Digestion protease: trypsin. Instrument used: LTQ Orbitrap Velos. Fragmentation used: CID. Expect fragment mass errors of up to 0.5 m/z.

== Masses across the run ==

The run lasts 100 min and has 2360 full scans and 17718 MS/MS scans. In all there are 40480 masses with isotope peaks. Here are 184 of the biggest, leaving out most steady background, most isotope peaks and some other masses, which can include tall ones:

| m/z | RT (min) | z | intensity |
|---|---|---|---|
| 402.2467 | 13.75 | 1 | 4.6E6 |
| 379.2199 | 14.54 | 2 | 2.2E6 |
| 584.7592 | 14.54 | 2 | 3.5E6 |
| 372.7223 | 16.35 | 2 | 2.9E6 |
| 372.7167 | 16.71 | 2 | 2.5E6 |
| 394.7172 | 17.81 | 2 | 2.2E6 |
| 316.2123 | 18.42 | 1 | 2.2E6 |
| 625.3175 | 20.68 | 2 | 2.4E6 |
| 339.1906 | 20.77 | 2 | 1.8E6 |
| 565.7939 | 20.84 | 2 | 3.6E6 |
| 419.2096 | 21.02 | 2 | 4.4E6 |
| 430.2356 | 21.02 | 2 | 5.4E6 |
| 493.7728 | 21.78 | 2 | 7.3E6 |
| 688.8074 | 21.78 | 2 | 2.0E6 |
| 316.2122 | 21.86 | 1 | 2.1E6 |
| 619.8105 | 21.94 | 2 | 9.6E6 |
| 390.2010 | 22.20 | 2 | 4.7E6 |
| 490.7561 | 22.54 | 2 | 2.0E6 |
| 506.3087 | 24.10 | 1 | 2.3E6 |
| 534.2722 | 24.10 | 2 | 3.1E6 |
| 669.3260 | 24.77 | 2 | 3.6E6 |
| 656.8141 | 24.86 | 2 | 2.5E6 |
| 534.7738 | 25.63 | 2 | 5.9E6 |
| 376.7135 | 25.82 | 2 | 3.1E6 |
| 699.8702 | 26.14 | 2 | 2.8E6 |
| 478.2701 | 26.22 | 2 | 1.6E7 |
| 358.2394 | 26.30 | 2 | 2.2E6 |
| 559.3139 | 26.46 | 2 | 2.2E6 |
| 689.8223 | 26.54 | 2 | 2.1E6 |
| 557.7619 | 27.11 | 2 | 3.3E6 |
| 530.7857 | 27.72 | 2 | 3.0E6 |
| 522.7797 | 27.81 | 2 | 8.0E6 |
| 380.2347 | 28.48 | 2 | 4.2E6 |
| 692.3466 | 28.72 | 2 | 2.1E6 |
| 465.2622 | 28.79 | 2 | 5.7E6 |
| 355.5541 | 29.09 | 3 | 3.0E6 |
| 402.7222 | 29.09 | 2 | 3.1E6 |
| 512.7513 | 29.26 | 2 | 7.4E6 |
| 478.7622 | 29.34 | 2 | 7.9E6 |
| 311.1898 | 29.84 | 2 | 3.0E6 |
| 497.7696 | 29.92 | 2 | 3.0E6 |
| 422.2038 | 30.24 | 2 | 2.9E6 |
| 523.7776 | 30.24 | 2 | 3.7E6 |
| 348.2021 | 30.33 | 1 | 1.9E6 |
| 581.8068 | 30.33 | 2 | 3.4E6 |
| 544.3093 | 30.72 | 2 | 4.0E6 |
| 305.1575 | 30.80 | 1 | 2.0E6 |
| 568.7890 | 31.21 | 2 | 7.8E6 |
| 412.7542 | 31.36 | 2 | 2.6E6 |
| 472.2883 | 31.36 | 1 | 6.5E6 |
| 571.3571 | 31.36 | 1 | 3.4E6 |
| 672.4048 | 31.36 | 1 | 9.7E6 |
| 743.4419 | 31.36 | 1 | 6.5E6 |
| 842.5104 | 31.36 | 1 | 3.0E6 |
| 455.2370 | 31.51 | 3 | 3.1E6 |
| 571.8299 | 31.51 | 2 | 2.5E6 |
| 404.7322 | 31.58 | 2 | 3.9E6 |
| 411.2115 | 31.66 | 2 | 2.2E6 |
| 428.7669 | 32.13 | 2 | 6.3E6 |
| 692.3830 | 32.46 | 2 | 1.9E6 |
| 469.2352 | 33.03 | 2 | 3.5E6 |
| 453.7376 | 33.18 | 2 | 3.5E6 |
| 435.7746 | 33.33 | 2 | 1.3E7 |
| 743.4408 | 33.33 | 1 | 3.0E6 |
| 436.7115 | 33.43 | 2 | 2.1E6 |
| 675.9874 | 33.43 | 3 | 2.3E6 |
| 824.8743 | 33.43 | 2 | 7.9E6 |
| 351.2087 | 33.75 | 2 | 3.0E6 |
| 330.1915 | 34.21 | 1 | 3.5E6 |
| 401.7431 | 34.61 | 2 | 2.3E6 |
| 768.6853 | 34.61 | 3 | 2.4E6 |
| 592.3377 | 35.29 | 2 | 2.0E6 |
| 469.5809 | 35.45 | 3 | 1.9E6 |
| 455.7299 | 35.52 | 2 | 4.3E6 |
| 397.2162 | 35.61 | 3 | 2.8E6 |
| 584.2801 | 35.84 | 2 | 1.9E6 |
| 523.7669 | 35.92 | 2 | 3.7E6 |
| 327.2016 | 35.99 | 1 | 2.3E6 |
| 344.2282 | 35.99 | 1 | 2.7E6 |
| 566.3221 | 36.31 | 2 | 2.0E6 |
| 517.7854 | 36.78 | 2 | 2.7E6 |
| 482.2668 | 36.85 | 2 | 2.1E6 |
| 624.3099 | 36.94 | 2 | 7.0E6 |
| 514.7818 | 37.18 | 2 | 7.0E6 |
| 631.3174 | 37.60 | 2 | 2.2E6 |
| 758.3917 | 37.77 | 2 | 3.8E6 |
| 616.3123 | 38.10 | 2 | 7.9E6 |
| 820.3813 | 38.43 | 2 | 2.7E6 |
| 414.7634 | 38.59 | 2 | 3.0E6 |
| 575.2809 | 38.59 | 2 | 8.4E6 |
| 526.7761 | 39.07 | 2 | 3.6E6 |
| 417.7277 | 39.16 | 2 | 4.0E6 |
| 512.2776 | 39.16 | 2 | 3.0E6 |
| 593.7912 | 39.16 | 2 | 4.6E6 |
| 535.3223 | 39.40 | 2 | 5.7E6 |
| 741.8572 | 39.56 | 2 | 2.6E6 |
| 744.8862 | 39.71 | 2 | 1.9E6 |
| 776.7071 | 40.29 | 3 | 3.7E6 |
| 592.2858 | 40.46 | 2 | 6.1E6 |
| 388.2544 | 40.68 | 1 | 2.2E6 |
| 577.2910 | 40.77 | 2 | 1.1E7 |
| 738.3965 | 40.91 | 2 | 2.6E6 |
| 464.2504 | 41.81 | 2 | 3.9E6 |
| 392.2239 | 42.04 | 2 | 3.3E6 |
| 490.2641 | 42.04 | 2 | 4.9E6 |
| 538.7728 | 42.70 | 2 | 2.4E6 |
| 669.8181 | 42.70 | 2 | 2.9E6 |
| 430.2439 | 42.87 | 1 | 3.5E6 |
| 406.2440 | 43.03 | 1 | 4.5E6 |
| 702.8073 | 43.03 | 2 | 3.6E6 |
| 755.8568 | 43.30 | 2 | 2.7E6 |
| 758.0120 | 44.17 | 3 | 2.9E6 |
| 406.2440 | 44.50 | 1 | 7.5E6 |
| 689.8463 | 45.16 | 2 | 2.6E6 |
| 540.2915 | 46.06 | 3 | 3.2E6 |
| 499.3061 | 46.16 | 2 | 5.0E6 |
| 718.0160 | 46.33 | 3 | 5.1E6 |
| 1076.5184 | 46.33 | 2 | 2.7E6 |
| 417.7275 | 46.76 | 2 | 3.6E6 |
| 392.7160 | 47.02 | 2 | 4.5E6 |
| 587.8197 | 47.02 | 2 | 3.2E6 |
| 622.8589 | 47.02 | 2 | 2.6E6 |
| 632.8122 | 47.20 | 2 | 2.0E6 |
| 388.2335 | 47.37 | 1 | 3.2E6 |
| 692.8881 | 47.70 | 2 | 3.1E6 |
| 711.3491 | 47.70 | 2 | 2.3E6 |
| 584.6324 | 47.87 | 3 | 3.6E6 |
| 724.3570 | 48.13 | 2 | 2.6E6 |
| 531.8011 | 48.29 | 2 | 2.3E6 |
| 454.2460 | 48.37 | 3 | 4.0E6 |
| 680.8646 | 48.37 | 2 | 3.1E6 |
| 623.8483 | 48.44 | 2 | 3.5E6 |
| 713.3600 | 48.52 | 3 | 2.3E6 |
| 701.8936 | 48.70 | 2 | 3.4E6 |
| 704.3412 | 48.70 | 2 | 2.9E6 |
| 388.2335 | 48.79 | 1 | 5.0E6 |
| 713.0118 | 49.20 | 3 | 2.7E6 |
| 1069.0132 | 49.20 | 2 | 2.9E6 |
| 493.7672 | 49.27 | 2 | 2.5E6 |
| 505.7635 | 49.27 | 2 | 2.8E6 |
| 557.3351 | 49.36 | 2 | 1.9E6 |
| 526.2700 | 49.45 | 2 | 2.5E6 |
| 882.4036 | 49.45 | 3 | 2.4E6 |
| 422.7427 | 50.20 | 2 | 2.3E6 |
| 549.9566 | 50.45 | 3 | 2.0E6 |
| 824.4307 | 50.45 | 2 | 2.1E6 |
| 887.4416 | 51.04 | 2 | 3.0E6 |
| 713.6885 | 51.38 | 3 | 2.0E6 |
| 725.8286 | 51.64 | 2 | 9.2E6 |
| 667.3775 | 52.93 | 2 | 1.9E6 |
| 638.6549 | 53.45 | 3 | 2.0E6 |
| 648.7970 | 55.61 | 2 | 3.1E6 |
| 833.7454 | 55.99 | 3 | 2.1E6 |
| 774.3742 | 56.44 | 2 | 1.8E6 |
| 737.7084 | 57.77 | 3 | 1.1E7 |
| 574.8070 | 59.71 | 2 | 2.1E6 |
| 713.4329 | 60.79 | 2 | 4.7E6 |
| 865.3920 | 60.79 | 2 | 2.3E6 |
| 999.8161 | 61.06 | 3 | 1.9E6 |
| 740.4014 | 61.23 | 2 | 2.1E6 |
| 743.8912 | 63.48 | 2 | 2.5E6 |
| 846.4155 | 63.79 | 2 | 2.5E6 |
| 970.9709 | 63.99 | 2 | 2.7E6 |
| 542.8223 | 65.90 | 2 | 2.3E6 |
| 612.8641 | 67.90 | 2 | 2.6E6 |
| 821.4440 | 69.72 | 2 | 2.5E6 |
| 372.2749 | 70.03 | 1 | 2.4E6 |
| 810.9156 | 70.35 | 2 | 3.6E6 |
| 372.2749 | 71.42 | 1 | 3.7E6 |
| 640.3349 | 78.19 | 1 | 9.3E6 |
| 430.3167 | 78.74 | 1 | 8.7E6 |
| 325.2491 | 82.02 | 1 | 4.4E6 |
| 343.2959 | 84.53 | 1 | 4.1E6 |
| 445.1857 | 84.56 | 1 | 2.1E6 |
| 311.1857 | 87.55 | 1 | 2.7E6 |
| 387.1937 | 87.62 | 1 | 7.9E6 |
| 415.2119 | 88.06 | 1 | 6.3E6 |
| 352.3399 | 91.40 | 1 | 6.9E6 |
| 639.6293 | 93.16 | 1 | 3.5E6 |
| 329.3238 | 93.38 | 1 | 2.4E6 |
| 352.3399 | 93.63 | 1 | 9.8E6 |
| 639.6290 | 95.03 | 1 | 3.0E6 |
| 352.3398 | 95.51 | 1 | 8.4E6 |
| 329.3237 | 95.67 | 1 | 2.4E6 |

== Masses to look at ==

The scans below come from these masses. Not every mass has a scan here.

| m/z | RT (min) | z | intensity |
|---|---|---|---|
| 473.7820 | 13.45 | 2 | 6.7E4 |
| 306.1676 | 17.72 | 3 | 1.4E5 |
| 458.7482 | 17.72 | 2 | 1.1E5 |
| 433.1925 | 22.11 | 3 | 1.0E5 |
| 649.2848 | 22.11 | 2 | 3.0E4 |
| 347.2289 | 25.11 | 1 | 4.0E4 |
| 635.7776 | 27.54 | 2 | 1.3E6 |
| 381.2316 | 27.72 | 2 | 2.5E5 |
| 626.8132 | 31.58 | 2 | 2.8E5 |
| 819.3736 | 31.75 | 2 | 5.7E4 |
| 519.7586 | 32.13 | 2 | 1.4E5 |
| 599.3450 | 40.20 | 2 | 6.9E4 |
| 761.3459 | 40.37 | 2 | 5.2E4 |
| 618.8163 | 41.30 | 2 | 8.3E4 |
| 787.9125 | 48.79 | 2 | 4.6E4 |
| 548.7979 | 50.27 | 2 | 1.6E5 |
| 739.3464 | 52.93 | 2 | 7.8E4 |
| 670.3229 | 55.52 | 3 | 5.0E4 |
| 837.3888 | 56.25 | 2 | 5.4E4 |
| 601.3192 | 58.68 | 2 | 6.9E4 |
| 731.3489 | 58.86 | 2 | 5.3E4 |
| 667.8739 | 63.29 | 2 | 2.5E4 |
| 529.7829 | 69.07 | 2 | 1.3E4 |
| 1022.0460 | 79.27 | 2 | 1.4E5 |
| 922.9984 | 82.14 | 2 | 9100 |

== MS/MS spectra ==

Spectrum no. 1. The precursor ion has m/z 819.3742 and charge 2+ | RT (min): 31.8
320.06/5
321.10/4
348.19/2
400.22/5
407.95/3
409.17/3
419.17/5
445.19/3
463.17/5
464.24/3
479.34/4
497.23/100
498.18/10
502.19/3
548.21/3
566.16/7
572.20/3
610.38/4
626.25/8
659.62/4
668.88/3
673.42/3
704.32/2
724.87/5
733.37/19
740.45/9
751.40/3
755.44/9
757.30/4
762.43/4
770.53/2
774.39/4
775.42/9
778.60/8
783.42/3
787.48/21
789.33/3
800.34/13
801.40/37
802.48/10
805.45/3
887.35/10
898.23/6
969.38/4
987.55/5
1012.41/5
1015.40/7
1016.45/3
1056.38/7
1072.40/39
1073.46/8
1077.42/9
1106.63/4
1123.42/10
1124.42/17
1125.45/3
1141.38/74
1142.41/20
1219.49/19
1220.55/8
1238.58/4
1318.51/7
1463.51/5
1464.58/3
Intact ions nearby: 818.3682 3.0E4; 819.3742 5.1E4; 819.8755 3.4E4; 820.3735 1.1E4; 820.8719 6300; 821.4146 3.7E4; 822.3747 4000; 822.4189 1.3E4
First choice: TAMVYGQM[+15.9949]NEPPGAR, very likely, 95%
Fragment assignments:
- y5, 497.23
- b10, 1141.38
- y10, 1072.40
- b10 13C, 1142.41
- y13(2+) or b7-18, 733.37
- b10-17, 1124.42
- b10-18, 1123.42
- y5 13C, 498.18
- y8, 887.35
- y7, 740.45
- y10 13C, 1073.46
- y6, 626.25
- b12-17, 1318.51
- b5, 566.16
- y9, 1015.40
- b8, 898.23
- b9, 1012.41
- y4, 400.22
- b14, 1463.51
- b11, 1238.58
- b10-17 13C, 1125.45
- b5-18, 548.21
- b14 13C, 1464.58
- b7, 751.40
- y9 13C, 1016.45

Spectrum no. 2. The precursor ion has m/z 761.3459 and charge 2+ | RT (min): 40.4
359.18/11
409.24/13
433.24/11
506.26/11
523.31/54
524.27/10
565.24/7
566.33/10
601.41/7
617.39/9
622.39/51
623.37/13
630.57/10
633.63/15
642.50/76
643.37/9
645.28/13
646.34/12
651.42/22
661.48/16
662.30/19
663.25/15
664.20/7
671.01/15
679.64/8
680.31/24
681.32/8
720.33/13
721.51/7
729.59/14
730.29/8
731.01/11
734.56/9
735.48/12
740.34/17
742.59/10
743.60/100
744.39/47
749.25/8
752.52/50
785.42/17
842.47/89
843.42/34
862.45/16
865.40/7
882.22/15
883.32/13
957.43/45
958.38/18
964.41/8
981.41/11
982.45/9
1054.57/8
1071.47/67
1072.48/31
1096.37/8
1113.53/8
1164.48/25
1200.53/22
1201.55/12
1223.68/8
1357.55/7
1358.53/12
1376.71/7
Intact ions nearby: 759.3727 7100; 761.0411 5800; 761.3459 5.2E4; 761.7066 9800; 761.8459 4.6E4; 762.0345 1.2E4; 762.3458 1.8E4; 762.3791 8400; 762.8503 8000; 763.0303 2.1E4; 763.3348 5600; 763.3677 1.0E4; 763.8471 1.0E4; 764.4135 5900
First choice: YGTENDGYVNYVK, near certain, 99%
Fragment assignments:
- y7, 842.47
- y11-18(2+), 642.50
- y9, 1071.47
- y4, 523.31
- y5, 622.39
- p-18(2+), 752.52
- y8, 957.43
- y7 13C, 843.42
- y9 13C, 1072.48
- b6, 680.31
- y10, 1200.53
- y11(2+), 651.42
- b6-18, 662.30
- y8 13C, 958.38
- y6, 785.42
- y12-18(2+), 671.01
- y5 13C, 623.37
- b7-17, 720.33
- y3, 409.24
- b12-17 or y12, 1358.53
- y10 13C, 1201.55
- b9-18, 981.41
- b4-18, 433.24
- y4-17, 506.26
- y4 13C, 524.27
- b10-17, 1096.37
- y9-17, 1054.57
- b6 13C, 681.32
- b10, 1113.53
- b7-17 13C, 721.51
- b5, 565.24
- b12-18, 1357.55

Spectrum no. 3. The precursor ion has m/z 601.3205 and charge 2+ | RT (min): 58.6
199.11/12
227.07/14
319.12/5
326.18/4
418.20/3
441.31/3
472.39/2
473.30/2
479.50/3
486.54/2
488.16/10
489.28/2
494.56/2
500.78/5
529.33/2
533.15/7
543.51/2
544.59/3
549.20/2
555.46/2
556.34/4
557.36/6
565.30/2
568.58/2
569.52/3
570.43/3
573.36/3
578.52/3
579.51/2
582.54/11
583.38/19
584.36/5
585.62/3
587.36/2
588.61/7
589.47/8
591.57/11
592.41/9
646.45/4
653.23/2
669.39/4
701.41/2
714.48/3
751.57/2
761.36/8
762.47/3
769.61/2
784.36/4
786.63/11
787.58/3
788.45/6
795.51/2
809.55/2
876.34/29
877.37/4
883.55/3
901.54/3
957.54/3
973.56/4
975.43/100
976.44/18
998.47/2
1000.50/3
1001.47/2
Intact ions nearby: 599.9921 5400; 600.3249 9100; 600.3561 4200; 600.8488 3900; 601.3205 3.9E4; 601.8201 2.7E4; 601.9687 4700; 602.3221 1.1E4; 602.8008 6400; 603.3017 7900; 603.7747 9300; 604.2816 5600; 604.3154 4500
First choice: LIVDDLDVN[+0.9840]GK, near certain, 99%
Fragment assignments:
- y9, 975.43
- y8, 876.34
- y9 13C, 976.44
- b2, 227.07
- a2, 199.11
- y9(2+), 488.16
- y7, 761.36
- y5, 533.15
- y3, 319.12
- b7, 784.36
- b5, 556.34
- y6, 646.45
- y8 13C, 877.37
- b6, 669.39
- b3, 326.18
- b8, 883.55
- y4, 418.20
- b4, 441.31
- y7 13C, 762.47
- b9, 998.47

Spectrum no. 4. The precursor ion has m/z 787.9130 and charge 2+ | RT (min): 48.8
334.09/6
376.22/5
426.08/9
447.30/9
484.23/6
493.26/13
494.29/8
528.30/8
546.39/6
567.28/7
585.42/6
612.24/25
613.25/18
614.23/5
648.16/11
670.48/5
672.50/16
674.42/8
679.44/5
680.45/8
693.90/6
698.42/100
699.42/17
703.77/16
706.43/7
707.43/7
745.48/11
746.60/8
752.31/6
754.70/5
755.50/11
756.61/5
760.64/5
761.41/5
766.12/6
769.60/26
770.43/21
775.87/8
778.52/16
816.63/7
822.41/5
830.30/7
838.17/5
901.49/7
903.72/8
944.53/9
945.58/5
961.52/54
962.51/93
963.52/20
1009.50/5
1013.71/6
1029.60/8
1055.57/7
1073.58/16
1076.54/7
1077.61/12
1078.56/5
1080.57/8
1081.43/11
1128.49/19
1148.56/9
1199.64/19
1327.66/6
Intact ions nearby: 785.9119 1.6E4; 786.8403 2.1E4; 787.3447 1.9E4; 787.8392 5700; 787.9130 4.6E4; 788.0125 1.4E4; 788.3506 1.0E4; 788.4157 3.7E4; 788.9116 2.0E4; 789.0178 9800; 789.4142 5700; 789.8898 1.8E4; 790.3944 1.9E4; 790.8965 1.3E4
First choice: GLMTVEQAAQVAQTK, near certain, 99%
Fragment assignments:
- b11, 1128.49
- b12, 1199.64
- y10, 1073.58
- y7, 745.48
- y9, 944.53
- y4, 447.30
- y6, 674.42
- b10, 1029.60
- b8, 830.30
- y10-18, 1055.57
- b9, 901.49
- y5, 546.39
- b5-18, 484.23
- b13, 1327.66
- y9 13C, 945.58
- y3, 376.22

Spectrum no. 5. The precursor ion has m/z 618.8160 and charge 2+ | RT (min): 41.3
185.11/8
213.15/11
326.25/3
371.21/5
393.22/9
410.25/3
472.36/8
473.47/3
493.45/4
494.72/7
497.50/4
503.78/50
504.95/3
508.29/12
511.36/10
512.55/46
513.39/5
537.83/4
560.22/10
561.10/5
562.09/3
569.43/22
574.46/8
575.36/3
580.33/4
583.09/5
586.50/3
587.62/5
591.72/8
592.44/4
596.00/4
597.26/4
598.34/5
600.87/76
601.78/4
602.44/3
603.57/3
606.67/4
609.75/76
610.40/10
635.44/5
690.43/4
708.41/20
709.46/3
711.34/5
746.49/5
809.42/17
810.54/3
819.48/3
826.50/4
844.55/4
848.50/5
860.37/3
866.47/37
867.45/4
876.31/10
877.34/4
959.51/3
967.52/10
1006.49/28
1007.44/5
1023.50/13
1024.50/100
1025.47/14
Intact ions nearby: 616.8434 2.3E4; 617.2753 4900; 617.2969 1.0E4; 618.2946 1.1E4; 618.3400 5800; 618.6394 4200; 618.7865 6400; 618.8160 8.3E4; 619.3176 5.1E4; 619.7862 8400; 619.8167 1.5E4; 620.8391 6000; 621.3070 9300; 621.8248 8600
First choice: VIGTGTSLDSMR, near certain, 99%
Fragment assignments:
- y10, 1024.50
- p-18(2+), 609.75
- y10-18(2+), 503.78
- y10(2+), 512.55
- y8, 866.47
- y10-18, 1006.49
- y11(2+), 569.43
- y6, 708.41
- y7, 809.42
- y10 13C, 1025.47
- y4, 508.29
- b2, 213.15
- y9, 967.52
- b6-18, 511.36
- y3, 393.22
- a2, 185.11
- b7-18, 598.34
- b4, 371.21
- y8-18, 848.50
- b9, 844.55
- y6-18, 690.43
- y8 13C, 867.45
- b9-18, 826.50
- b5-18, 410.25
- y7 13C, 810.54
- y6 13C, 709.46

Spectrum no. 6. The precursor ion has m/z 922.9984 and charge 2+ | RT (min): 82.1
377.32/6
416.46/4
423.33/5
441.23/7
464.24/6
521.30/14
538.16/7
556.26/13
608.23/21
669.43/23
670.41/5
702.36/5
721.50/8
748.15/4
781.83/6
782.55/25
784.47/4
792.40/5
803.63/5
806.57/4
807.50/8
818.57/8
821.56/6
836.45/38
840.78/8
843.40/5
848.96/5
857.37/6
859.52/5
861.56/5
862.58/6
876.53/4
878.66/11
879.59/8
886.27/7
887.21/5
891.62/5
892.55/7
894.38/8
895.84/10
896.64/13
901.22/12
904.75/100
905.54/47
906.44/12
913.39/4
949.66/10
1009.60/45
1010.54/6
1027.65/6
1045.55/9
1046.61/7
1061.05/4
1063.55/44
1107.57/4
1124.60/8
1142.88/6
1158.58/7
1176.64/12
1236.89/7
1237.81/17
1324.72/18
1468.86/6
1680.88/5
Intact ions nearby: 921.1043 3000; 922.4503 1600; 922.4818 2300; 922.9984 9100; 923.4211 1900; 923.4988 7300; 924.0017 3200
First choice: [+42.0106]-ALLTDLLNLDLSGSTEK, near certain, 99%
Fragment assignments:
- b9, 1009.60
- y10, 1063.55
- y8, 836.45
- b7, 782.55
- b6, 669.43
- y6, 608.23
- b12, 1324.72
- b11, 1237.81
- y5, 521.30
- b5, 556.26
- b8, 896.64
- y11, 1176.64
- b8-18, 878.66
- y9, 949.66
- y10-18, 1045.55
- y7, 721.50
- b10, 1124.60
- y8-18, 818.57
- b4, 441.23
- y11-18, 1158.58
- y4, 464.24
- b9 13C, 1010.54
- b14, 1468.86
- y3, 377.32
- b4-18, 423.33
- b16-18, 1680.88
- b6 13C, 670.41
- b10-17, 1107.57

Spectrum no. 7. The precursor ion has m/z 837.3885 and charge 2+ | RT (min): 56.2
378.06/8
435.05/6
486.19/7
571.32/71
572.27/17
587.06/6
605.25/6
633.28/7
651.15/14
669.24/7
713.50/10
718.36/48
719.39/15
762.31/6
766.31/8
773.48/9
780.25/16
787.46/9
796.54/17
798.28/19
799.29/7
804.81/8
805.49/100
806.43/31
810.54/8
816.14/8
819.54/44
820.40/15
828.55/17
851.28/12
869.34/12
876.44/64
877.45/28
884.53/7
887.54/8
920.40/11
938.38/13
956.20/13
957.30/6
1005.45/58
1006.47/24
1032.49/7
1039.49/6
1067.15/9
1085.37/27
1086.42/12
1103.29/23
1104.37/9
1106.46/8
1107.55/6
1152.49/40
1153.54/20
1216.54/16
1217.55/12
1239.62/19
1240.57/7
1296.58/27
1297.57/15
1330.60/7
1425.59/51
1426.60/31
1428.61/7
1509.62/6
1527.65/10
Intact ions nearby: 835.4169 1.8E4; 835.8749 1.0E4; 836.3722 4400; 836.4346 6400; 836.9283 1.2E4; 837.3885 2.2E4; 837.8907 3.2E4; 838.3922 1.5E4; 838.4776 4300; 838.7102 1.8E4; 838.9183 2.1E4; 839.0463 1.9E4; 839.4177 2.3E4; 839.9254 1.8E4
First choice: TM[+15.9949]EGSFEASFPEVVK, near certain, 99%
Fragment assignments:
- y7, 805.49
- y5, 571.32
- y8, 876.44
- y9, 1005.45
- y13, 1425.59
- y6, 718.36
- y10, 1152.49
- y7 13C, 806.43
- y13 13C, 1426.60
- y8 13C, 877.45
- y12, 1296.58
- b10-18, 1085.37
- y9 13C, 1006.47
- b10, 1103.29
- y10 13C, 1153.54
- b7, 798.28
- y11, 1239.62
- p-18(2+), 828.55
- y5 13C, 572.27
- b7-18, 780.25
- y12 13C, 1297.57
- y6 13C, 719.39
- b6-18, 651.15
- b9, 956.20
- b9-18, 938.38
- b8, 869.34
- b10-18 13C, 1086.42
- b8-18, 851.28
- b14, 1527.65
- y13(2+), 713.50
- b10 13C, 1104.37
- b3, 378.06
- b6, 669.24
- b7 13C, 799.29
- y11 13C, 1240.57
- b13, 1428.61
- b9 13C, 957.30
- b14-18, 1509.62
- b4, 435.05

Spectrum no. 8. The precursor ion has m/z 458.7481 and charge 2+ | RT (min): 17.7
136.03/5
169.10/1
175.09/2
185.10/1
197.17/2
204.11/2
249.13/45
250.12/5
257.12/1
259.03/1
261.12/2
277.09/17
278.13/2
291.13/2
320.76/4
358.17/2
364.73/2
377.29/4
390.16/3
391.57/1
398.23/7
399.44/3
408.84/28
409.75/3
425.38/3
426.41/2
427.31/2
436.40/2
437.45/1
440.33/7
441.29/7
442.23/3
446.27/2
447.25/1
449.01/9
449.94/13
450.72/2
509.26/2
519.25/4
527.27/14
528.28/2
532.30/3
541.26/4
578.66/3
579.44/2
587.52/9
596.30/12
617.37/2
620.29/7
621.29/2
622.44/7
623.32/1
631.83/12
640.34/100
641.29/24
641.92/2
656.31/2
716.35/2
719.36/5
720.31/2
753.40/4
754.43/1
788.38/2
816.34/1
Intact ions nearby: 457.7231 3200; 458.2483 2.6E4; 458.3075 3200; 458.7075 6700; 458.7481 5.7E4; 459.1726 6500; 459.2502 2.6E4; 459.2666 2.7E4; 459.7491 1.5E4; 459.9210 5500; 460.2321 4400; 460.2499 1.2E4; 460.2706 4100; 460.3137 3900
First choice: YIIEHGGK, near certain, 99%
Fragment assignments:
- y6, 640.34
- a2, 249.13
- y6 13C, 641.29
- b2, 277.09
- y5, 527.27
- p-18(2+), 449.94
- y4, 398.23
- y7, 753.40
- b4, 519.25
- y6(2+), 320.76
- b3, 390.16
- y5-18, 509.26
- y3, 261.12
- y2, 204.11
- b5, 656.31
- y5 13C, 528.28
- y7 13C, 754.43

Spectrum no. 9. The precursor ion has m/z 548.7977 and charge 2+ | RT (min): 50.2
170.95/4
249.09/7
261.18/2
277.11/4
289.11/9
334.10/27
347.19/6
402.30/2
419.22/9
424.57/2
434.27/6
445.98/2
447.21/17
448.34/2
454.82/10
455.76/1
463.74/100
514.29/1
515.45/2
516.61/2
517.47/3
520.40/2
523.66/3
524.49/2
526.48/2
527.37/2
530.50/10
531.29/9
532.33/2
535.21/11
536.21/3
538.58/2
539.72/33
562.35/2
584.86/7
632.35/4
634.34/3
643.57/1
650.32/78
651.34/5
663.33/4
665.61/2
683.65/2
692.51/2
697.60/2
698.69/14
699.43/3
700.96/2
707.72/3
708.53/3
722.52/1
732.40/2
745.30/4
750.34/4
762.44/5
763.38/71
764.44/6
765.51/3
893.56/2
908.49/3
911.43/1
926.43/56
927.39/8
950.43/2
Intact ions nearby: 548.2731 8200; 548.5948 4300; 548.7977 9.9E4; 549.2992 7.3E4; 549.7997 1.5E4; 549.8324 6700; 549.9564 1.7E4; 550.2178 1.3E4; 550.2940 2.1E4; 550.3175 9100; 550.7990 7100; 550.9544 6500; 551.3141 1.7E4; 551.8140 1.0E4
First choice: GLYIDTSSLK, near certain, 99%
Fragment assignments:
- y8(2+), 463.74
- y6, 650.32
- y7, 763.38
- y8, 926.43
- p-18(2+), 539.72
- b3, 334.10
- b4, 447.21
- y5, 535.21
- y8-18(2+), 454.82
- a4, 419.22
- y8 13C, 927.39
- y7 13C, 764.44
- y4, 434.27
- y3, 347.19
- y6 13C, 651.34
- y6-18, 632.35
- b7, 750.34
- b6, 663.33
- b2, 170.95
- y7-18, 745.30
- y8-18, 908.49
- y5 13C, 536.21
- y9(2+), 520.40
- b5, 562.35
- b9, 950.43
- b4 13C, 448.34

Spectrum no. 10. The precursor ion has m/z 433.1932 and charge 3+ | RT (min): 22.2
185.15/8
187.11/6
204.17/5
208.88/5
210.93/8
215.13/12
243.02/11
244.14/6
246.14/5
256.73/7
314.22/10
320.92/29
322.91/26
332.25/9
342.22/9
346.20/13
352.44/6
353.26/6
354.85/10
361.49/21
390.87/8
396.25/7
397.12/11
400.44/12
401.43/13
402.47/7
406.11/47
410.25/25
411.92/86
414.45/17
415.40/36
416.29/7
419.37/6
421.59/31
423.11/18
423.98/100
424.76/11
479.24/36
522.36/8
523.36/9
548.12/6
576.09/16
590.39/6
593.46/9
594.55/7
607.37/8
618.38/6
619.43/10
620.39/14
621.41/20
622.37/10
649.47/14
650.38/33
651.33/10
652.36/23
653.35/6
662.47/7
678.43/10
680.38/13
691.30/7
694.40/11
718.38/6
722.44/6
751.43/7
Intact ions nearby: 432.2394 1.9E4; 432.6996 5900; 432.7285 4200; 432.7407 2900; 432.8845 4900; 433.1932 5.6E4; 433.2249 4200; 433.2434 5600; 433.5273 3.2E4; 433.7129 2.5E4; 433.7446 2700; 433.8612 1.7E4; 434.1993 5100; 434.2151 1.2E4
First choice: M[+15.9949]GHYADQFQGK, near certain, 98%
Fragment assignments:
- y4, 479.24
- b7(2+), 410.25
- b6(2+), 346.20
- y7(2+), 397.12
- a3 or y3-18, 314.22
- b3, 342.22
- y3, 332.25
- y5, 607.37
- b6, 691.30
- y6, 722.44
- y2, 204.17

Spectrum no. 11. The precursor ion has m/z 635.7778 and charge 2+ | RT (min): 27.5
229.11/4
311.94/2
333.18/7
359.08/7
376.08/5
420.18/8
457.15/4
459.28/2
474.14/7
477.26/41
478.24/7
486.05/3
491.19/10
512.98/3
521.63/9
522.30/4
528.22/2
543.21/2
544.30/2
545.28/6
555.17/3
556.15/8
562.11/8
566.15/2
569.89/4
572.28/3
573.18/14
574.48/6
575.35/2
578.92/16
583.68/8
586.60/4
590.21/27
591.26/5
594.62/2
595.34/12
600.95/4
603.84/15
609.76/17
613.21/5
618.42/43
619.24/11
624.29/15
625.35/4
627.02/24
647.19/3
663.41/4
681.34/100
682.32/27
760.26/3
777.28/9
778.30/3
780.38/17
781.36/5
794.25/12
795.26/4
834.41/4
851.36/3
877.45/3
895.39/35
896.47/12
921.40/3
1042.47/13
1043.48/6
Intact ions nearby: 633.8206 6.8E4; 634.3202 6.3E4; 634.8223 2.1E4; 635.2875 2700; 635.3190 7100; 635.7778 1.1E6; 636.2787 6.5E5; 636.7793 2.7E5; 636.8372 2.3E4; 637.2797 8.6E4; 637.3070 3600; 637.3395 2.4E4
First choice: NNM[+15.9949]DVGFGSGTR, near certain, 99%
Fragment assignments:
- y7, 681.34
- y5, 477.26
- y9, 895.39
- b5, 590.21
- y7 13C, 682.32
- p-18(2+), 627.02
- y8, 780.38
- y11(2+), 578.92
- y6, 624.29
- b5-17, 573.18
- y10, 1042.47
- b7, 794.25
- y9 13C, 896.47
- b4, 491.19
- y10(2+), 521.63
- b7-17, 777.28
- y4, 420.18
- b4-17, 474.14
- y3, 333.18
- b3-17, 359.08
- y5 13C, 478.24
- y10 13C, 1043.48
- b5 13C, 591.26
- b3, 376.08
- y8 13C, 781.36
- y6 13C, 625.35
- b2, 229.11
- b7 13C, 795.26
- y7-18, 663.41
- b5-18, 572.28
- b7-17 13C, 778.30
- b8, 851.36
- b9-17, 921.40
- y9-18, 877.45
- b6, 647.19
- y5-18, 459.28

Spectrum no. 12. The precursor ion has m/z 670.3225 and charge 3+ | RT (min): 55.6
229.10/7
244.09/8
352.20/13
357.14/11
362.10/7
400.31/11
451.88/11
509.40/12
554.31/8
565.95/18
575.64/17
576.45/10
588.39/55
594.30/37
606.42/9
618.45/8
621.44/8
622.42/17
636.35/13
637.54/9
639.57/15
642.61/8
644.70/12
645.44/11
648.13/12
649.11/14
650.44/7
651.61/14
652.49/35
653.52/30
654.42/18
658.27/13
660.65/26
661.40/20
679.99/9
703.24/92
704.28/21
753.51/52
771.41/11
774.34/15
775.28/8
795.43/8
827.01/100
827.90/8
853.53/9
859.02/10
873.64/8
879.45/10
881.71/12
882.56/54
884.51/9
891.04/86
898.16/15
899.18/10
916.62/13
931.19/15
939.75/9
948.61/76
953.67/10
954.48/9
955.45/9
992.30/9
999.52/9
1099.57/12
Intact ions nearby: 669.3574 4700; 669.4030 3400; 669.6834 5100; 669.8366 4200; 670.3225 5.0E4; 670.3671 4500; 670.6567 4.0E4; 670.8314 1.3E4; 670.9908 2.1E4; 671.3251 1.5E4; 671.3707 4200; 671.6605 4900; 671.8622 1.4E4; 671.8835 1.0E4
First choice: LDQFM[+15.9949]DLIDKAPEDSQK, near certain, 99%
Fragment assignments:
- y14(2+), 827.01
- y6, 703.24
- y15(2+), 891.04
- y16(2+), 948.61
- y13(2+), 753.51
- y15(3+), 594.30
- y6 13C, 704.28
- y10(2+), 565.95
- y11(2+), 622.42
- y7, 774.34
- y6(2+), 352.20
- y9(2+), 509.40
- b3, 357.14
- y8(2+), 451.88
- b15-18(2+), 859.02
- b7, 879.45
- y5, 606.42
- b8, 992.30
- y12(2+), 679.99
- y7 13C, 775.28
- b10(2+), 618.45
- b9(2+), 554.31
- b2, 229.10
- y3, 362.10

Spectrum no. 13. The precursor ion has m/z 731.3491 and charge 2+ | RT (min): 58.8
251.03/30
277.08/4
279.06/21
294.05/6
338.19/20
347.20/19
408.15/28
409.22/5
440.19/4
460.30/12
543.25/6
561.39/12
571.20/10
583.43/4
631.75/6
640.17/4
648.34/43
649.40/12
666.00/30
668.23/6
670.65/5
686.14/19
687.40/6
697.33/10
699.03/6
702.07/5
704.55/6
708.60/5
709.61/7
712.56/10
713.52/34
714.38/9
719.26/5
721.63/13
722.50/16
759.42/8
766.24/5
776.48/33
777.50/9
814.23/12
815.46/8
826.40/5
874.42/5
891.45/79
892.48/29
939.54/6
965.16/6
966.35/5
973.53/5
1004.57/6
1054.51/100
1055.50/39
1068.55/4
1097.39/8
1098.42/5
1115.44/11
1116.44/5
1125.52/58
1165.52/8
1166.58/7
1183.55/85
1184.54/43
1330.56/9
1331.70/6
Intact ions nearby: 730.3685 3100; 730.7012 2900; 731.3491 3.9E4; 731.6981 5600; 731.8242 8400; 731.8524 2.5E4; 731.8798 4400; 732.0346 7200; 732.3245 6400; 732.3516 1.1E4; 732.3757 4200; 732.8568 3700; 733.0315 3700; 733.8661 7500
First choice: MFEYDQSTLSLK, near certain, 99%
Fragment assignments:
- y9, 1054.51
- y10, 1183.55
- y8, 891.45
- y6, 648.34
- y10 13C, 1184.54
- y9 13C, 1055.50
- y7, 776.48
- a2, 251.03
- y11(2+), 666.00
- y8 13C, 892.48
- b3, 408.15
- b2, 279.06
- y3, 347.20
- b5, 686.14
- p-18(2+), 722.50
- y5, 561.39
- y4, 460.30
- y6 13C, 649.40
- b6, 814.23
- b9, 1115.44
- b4, 571.20
- y11, 1330.56
- y7 13C, 777.50
- y10-18, 1165.52
- b9-18, 1097.39
- y7-17, 759.42
- b5-18, 668.23
- y11 13C, 1331.70
- y8-17, 874.42
- b3 13C, 409.22
- b9 13C, 1116.44

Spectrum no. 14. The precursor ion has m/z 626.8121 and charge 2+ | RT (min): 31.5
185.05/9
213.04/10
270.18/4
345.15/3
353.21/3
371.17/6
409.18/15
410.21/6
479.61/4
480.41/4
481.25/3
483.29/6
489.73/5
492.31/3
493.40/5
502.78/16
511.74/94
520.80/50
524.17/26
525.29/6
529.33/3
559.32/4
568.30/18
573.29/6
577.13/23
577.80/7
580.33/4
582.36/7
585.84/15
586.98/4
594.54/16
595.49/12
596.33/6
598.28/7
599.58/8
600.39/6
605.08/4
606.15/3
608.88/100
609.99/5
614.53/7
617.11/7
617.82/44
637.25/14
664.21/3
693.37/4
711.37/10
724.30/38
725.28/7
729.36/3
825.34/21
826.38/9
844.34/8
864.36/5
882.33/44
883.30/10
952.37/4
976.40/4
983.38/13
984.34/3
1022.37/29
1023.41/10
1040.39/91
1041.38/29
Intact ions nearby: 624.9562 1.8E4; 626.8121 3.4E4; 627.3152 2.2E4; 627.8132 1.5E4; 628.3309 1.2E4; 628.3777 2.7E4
Against scan 5, this peptide measures about 15.99 Da heavier. Shared peaks include scan 5's b2, b4 and b9. Shifted by that mass: scan 5's y3 to 409.18, y4 to 524.17, y6 to 724.30, y7 to 825.34, y8 to 882.33.
First choice: VIGTGTSLDSM[+15.9949]R, near certain, 99%
Fragment assignments:
- y10-18(2+), 511.74
- y10, 1040.39
- y10(2+), 520.80
- y8, 882.33
- p-18(2+), 617.82
- y6, 724.30
- y10-18, 1022.37
- y10 13C, 1041.38
- y4, 524.17
- y11(2+), 577.13
- y7, 825.34
- y11-18(2+), 568.30
- y3, 409.18
- y5, 637.25
- y9, 983.38
- y8 13C, 883.30
- b8-18, 711.37
- b2, 213.04
- a2, 185.05
- b9, 844.34
- y6 13C, 725.28
- b7-18, 598.28
- b4, 371.17
- y4 13C, 525.29
- y8-18, 864.36
- b3, 270.18
- b4-18, 353.21
- y9(2+), 492.31
- y9 13C, 984.34
- b8, 729.36
- b6, 529.33

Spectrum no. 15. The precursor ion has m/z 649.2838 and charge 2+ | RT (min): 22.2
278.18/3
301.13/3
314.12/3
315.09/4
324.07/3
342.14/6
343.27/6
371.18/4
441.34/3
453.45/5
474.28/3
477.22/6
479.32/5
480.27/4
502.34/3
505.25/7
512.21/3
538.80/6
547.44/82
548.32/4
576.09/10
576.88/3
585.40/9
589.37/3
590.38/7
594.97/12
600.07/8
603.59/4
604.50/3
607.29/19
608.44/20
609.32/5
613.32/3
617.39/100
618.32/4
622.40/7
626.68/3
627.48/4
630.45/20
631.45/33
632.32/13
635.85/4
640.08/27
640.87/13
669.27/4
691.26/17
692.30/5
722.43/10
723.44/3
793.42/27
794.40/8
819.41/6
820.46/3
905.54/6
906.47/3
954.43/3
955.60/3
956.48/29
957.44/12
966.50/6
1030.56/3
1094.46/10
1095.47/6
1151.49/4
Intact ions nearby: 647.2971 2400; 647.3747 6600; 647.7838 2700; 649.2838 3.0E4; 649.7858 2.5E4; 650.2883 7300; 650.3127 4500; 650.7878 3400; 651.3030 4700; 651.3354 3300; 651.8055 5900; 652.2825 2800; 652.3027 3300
Same neutral mass as scan 10, in a different charge state and at about the same time. The peaks in common include scan 10's b3, b6, y4, y5 and y6.
First choice: M[+15.9949]GHYADQFQGK, near certain, 99%
Fragment assignments:
- y9(2+), 547.44
- y8, 956.48
- p-18(2+), 640.08
- y7, 793.42
- y5, 607.29
- b6, 691.26
- y8 13C, 957.44
- y6, 722.43
- b9, 1094.46
- y7 13C, 794.40
- y5-17, 590.38
- b4, 505.25
- b3, 342.14
- b7, 819.41
- b8, 966.50
- b9 13C, 1095.47
- a4, 477.22
- y4, 479.32
- b6 13C, 692.30
- b10, 1151.49
- y5-18, 589.37
- y6 13C, 723.44
- b7 13C, 820.46
- b3-18, 324.07

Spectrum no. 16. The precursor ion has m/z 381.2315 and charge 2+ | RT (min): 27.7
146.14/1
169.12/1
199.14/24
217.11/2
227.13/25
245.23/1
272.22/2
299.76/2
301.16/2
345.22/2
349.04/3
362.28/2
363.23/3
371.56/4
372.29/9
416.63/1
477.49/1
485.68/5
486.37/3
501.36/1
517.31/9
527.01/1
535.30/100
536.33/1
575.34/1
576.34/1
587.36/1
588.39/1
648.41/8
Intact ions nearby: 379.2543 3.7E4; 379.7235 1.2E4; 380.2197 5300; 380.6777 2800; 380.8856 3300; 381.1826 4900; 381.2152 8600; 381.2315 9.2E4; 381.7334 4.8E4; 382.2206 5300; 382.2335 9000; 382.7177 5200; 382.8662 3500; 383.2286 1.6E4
First choice: ILYAPGK, very likely, 85%
Fragment assignments:
- y5, 535.30
- b2, 227.13
- a2, 199.14
- y5-18, 517.31
- y6, 648.41
- a3, 362.28
- y5 13C, 536.33

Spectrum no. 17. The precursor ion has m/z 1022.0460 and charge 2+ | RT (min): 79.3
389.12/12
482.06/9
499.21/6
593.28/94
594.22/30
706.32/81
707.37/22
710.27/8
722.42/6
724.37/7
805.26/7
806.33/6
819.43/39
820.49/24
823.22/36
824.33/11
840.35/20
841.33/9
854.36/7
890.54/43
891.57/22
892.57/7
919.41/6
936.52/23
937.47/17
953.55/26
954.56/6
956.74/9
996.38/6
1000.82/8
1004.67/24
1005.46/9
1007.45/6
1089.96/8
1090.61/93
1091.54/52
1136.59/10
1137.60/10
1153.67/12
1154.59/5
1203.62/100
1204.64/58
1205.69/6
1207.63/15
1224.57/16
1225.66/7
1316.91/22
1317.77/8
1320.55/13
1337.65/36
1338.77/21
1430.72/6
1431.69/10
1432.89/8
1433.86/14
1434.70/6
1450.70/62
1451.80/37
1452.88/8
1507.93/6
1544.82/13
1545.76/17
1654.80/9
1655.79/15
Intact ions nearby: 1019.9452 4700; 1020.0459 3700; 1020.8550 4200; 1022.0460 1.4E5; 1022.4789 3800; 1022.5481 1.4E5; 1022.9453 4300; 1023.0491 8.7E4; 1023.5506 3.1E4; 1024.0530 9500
First choice: AVDNVNNIIAEAIIGFDVR, near certain, 99%
Fragment assignments:
- y11, 1203.62
- y5, 593.28
- y10, 1090.61
- y6, 706.32
- b14, 1450.70
- y11 13C, 1204.64
- y10 13C, 1091.54
- y8, 890.54
- y7, 819.43
- b14 13C, 1451.80
- b13, 1337.65
- y5 13C, 594.22
- b9, 953.55
- y7 13C, 820.49
- b9-17, 936.52
- y8 13C, 891.57
- y6 13C, 707.37
- b13 13C, 1338.77
- b8, 840.35
- b9-17 13C, 937.47
- b12, 1224.57
- b12-17, 1207.63
- b13-17, 1320.55
- y14, 1544.82
- b11, 1153.67
- y3, 389.12
- b11-17, 1136.59
- b8 13C, 841.33
- b5-17, 482.06
- b16, 1654.80
- b7-17, 710.27
- b12 13C, 1225.66
- y13, 1430.72
- b15, 1507.93
- b9 13C, 954.56
- b10-17, 1007.45
- b5, 499.21
- b11 13C, 1154.59

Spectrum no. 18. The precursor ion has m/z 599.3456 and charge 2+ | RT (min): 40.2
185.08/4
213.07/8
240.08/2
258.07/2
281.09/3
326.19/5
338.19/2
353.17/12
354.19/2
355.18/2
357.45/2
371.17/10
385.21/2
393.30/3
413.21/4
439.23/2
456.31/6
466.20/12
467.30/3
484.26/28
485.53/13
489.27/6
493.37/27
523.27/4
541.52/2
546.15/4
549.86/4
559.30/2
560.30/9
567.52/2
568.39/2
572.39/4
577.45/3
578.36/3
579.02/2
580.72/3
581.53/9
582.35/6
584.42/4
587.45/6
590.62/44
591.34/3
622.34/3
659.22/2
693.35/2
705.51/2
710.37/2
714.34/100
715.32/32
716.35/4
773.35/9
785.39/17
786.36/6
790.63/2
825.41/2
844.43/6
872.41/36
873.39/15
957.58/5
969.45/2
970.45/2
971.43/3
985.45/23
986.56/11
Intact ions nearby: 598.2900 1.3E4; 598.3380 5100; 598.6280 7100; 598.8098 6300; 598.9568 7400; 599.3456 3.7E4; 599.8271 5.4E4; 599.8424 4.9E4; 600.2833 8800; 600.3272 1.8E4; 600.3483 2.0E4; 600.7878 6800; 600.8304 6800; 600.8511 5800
First choice: VLISAPAGNDLK, near certain, 99%
Fragment assignments:
- y7, 714.34
- p-18(2+), 590.62
- y9, 872.41
- y7 13C, 715.32
- b5, 484.26
- y10(2+), 493.37
- y10, 985.45
- y8, 785.39
- y9 13C, 873.39
- b5-18, 466.20
- y10 13C, 986.56
- b2, 213.07
- y8 13C, 786.36
- y4, 489.27
- a5, 456.31
- b3, 326.19
- b4, 413.21
- y5, 546.15
- a2, 185.08
- y11(2+), 549.86
- y8(2+), 393.30
- a4, 385.21

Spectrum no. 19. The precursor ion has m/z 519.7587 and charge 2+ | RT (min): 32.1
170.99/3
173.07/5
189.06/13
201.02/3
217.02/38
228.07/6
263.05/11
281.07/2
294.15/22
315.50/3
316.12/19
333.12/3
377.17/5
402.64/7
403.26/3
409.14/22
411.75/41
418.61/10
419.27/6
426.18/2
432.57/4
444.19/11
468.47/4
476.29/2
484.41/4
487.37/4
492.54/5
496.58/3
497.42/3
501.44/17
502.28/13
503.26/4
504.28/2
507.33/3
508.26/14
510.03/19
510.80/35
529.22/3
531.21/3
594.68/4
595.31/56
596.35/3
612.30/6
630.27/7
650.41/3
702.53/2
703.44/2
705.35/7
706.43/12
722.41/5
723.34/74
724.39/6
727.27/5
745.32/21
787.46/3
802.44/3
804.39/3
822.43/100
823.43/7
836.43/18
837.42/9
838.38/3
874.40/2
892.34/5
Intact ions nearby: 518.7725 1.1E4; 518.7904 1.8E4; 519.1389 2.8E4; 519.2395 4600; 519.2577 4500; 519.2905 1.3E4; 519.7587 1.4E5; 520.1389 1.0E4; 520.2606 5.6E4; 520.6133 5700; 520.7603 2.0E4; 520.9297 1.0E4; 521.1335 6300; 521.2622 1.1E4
First choice: SEVQSVDFK, near certain, 99%
Fragment assignments:
- y7, 822.43
- y6, 723.34
- y5, 595.31
- y7(2+), 411.75
- b2, 217.02
- p-18(2+), 510.80
- y2, 294.15
- y3, 409.14
- b7, 745.32
- b3, 316.12
- y4, 508.26
- a2, 189.06
- b4, 444.19
- b6, 630.27
- y6-18, 705.35
- y7 13C, 823.43
- b6-18, 612.30
- y6 13C, 724.39
- b7-18, 727.27
- b8, 892.34
- y7-18, 804.39
- y5 13C, 596.35
- b5, 531.21
- b8-18, 874.40
- b4-18, 426.18

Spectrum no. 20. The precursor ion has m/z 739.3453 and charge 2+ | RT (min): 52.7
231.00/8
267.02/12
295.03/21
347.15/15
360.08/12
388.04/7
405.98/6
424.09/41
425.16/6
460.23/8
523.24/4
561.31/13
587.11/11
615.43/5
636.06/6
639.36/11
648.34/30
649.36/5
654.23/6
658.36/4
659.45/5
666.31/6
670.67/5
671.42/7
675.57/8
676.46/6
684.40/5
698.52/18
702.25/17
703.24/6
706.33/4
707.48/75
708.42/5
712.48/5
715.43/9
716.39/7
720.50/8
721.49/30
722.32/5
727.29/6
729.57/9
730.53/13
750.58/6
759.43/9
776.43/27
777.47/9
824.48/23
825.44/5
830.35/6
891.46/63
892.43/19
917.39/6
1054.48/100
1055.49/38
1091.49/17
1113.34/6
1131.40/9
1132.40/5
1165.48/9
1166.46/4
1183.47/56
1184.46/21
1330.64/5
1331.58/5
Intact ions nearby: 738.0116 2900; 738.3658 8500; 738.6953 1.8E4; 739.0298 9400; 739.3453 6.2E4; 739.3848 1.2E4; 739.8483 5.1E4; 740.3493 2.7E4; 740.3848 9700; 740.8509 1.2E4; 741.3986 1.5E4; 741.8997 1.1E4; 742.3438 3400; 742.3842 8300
Relative to scan 13, this peptide measures about 15.99 Da heavier. Recurring here: scan 13's y4, y5, y6, y7, y8, y9, y10 and y11. Shifted by that mass: that scan's b2 to 295.03, b3 to 424.09, b4 to 587.11, b5 to 702.25, b6 to 830.35.
First choice: M[+15.9949]FEYDQSTLSLK, near certain, 99%
Fragment assignments:
- y9, 1054.48
- y8, 891.46
- y10, 1183.47
- b3, 424.09
- y9 13C, 1055.49
- y6, 648.34
- y7, 776.43
- y10 13C, 1184.46
- b2, 295.03
- y8 13C, 892.43
- b5, 702.25
- y3, 347.15
- p-18(2+), 730.53
- y5, 561.31
- a2, 267.02
- b4, 587.11
- b9, 1131.40
- y10-18, 1165.48
- y7 13C, 777.47
- y7-17, 759.43
- y4, 460.23
- b9-18, 1113.34
- b6, 830.35
- b3-18, 405.98
- b7, 917.39
- b5 13C, 703.24
- b3 13C, 425.16
- y11, 1330.64
- y6 13C, 649.36
- b9 13C, 1132.40

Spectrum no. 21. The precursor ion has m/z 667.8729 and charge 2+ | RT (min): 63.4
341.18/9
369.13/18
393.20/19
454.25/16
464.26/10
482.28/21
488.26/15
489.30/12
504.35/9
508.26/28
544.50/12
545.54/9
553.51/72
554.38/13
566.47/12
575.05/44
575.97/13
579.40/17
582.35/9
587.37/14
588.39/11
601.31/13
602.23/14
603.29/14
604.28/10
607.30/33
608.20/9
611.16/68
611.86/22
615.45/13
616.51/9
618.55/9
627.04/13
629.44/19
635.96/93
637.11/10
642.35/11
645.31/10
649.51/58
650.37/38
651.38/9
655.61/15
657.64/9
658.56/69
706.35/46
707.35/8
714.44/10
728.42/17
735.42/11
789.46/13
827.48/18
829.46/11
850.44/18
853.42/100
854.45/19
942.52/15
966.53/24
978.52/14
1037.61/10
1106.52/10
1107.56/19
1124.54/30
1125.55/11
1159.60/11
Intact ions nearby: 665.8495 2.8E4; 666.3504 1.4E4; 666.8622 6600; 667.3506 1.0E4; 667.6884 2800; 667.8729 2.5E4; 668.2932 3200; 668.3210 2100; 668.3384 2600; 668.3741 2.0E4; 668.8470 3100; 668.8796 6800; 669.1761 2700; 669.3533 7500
First choice: LPSALFVVDVM[+15.9949]K, near certain, 99%
Fragment assignments:
- y7, 853.42
- p-18(2+), 658.56
- y6, 706.35
- y5, 607.30
- y10, 1124.54
- y4, 508.26
- y8, 966.53
- b5, 482.28
- y3, 393.20
- y7 13C, 854.45
- y10-17, 1107.56
- b6, 629.44
- b8, 827.48
- b4, 369.13
- b7, 728.42
- a5, 454.25
- b9, 942.52
- y10 13C, 1125.55
- y9, 1037.61
- b5-18, 464.26
- a4, 341.18
- y5 13C, 608.20
- y6 13C, 707.35

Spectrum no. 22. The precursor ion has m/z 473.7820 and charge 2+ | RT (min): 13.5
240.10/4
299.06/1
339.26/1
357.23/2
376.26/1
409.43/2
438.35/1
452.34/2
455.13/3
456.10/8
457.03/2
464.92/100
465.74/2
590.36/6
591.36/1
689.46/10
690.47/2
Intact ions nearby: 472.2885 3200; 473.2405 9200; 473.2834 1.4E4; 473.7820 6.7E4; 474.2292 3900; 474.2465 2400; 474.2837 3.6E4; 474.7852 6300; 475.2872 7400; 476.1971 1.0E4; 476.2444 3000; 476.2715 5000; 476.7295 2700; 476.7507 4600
First choice: EKVLTSAAK, near certain, 99%
Fragment assignments:
- p-18(2+), 464.92
- y7, 689.46
- y6, 590.36
- b2-18, 240.10
- y8(2+), 409.43
- b4-18, 452.34
- y7 13C, 690.47
- y6 13C, 591.36

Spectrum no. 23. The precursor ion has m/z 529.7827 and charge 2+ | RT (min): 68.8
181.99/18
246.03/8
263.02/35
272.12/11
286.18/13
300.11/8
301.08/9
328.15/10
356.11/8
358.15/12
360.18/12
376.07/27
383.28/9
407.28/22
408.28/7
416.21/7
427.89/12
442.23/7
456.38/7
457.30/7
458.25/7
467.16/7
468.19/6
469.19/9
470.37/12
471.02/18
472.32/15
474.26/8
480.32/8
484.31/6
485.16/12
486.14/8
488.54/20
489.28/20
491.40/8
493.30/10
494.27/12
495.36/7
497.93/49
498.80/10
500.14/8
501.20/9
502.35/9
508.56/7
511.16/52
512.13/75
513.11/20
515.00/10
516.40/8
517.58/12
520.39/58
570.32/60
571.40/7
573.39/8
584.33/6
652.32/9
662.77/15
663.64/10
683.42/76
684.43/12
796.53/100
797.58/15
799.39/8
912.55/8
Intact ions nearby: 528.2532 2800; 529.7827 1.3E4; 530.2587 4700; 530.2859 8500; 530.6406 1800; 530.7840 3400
First choice: DM[+15.9949]ILYFLK, near certain, 99%
Fragment assignments:
- y6, 796.53
- y5, 683.42
- y4, 570.32
- p-18(2+), 520.39
- b2, 263.02
- b3, 376.07
- y3, 407.28
- b4, 489.28
- y6 13C, 797.58
- y7(2+), 472.32
- y5 13C, 684.43
- b3-18, 358.15
- b5, 652.32
- b7, 912.55
- b6, 799.39
- b2-17, 246.03
- y4 13C, 571.40
- y3 13C, 408.28

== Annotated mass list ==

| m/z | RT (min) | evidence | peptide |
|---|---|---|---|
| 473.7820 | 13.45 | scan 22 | EKVLTSAAK |
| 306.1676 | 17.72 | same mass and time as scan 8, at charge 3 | YIIEHGGK |
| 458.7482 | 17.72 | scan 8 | YIIEHGGK |
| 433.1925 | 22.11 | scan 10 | M[+15.9949]GHYADQFQGK |
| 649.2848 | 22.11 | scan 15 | M[+15.9949]GHYADQFQGK |
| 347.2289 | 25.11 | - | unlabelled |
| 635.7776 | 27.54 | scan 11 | NNM[+15.9949]DVGFGSGTR |
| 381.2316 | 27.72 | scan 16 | ILYAPGK |
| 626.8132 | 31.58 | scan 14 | VIGTGTSLDSM[+15.9949]R |
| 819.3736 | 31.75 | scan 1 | TAMVYGQM[+15.9949]NEPPGAR |
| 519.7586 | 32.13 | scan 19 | SEVQSVDFK |
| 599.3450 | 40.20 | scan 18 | VLISAPAGNDLK |
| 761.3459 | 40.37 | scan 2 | YGTENDGYVNYVK |
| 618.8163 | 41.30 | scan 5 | VIGTGTSLDSMR |
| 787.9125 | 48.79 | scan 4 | GLMTVEQAAQVAQTK |
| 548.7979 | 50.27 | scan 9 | GLYIDTSSLK |
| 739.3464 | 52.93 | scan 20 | M[+15.9949]FEYDQSTLSLK |
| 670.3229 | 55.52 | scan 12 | LDQFM[+15.9949]DLIDKAPEDSQK |
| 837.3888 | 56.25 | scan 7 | TM[+15.9949]EGSFEASFPEVVK |
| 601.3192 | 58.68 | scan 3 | LIVDDLDVN[+0.9840]GK |
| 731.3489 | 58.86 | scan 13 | MFEYDQSTLSLK |
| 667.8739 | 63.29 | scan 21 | LPSALFVVDVM[+15.9949]K |
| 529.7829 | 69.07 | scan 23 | DM[+15.9949]ILYFLK |
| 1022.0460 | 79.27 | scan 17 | AVDNVNNIIAEAIIGFDVR |
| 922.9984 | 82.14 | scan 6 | [+42.0106]-ALLTDLLNLDLSGSTEK |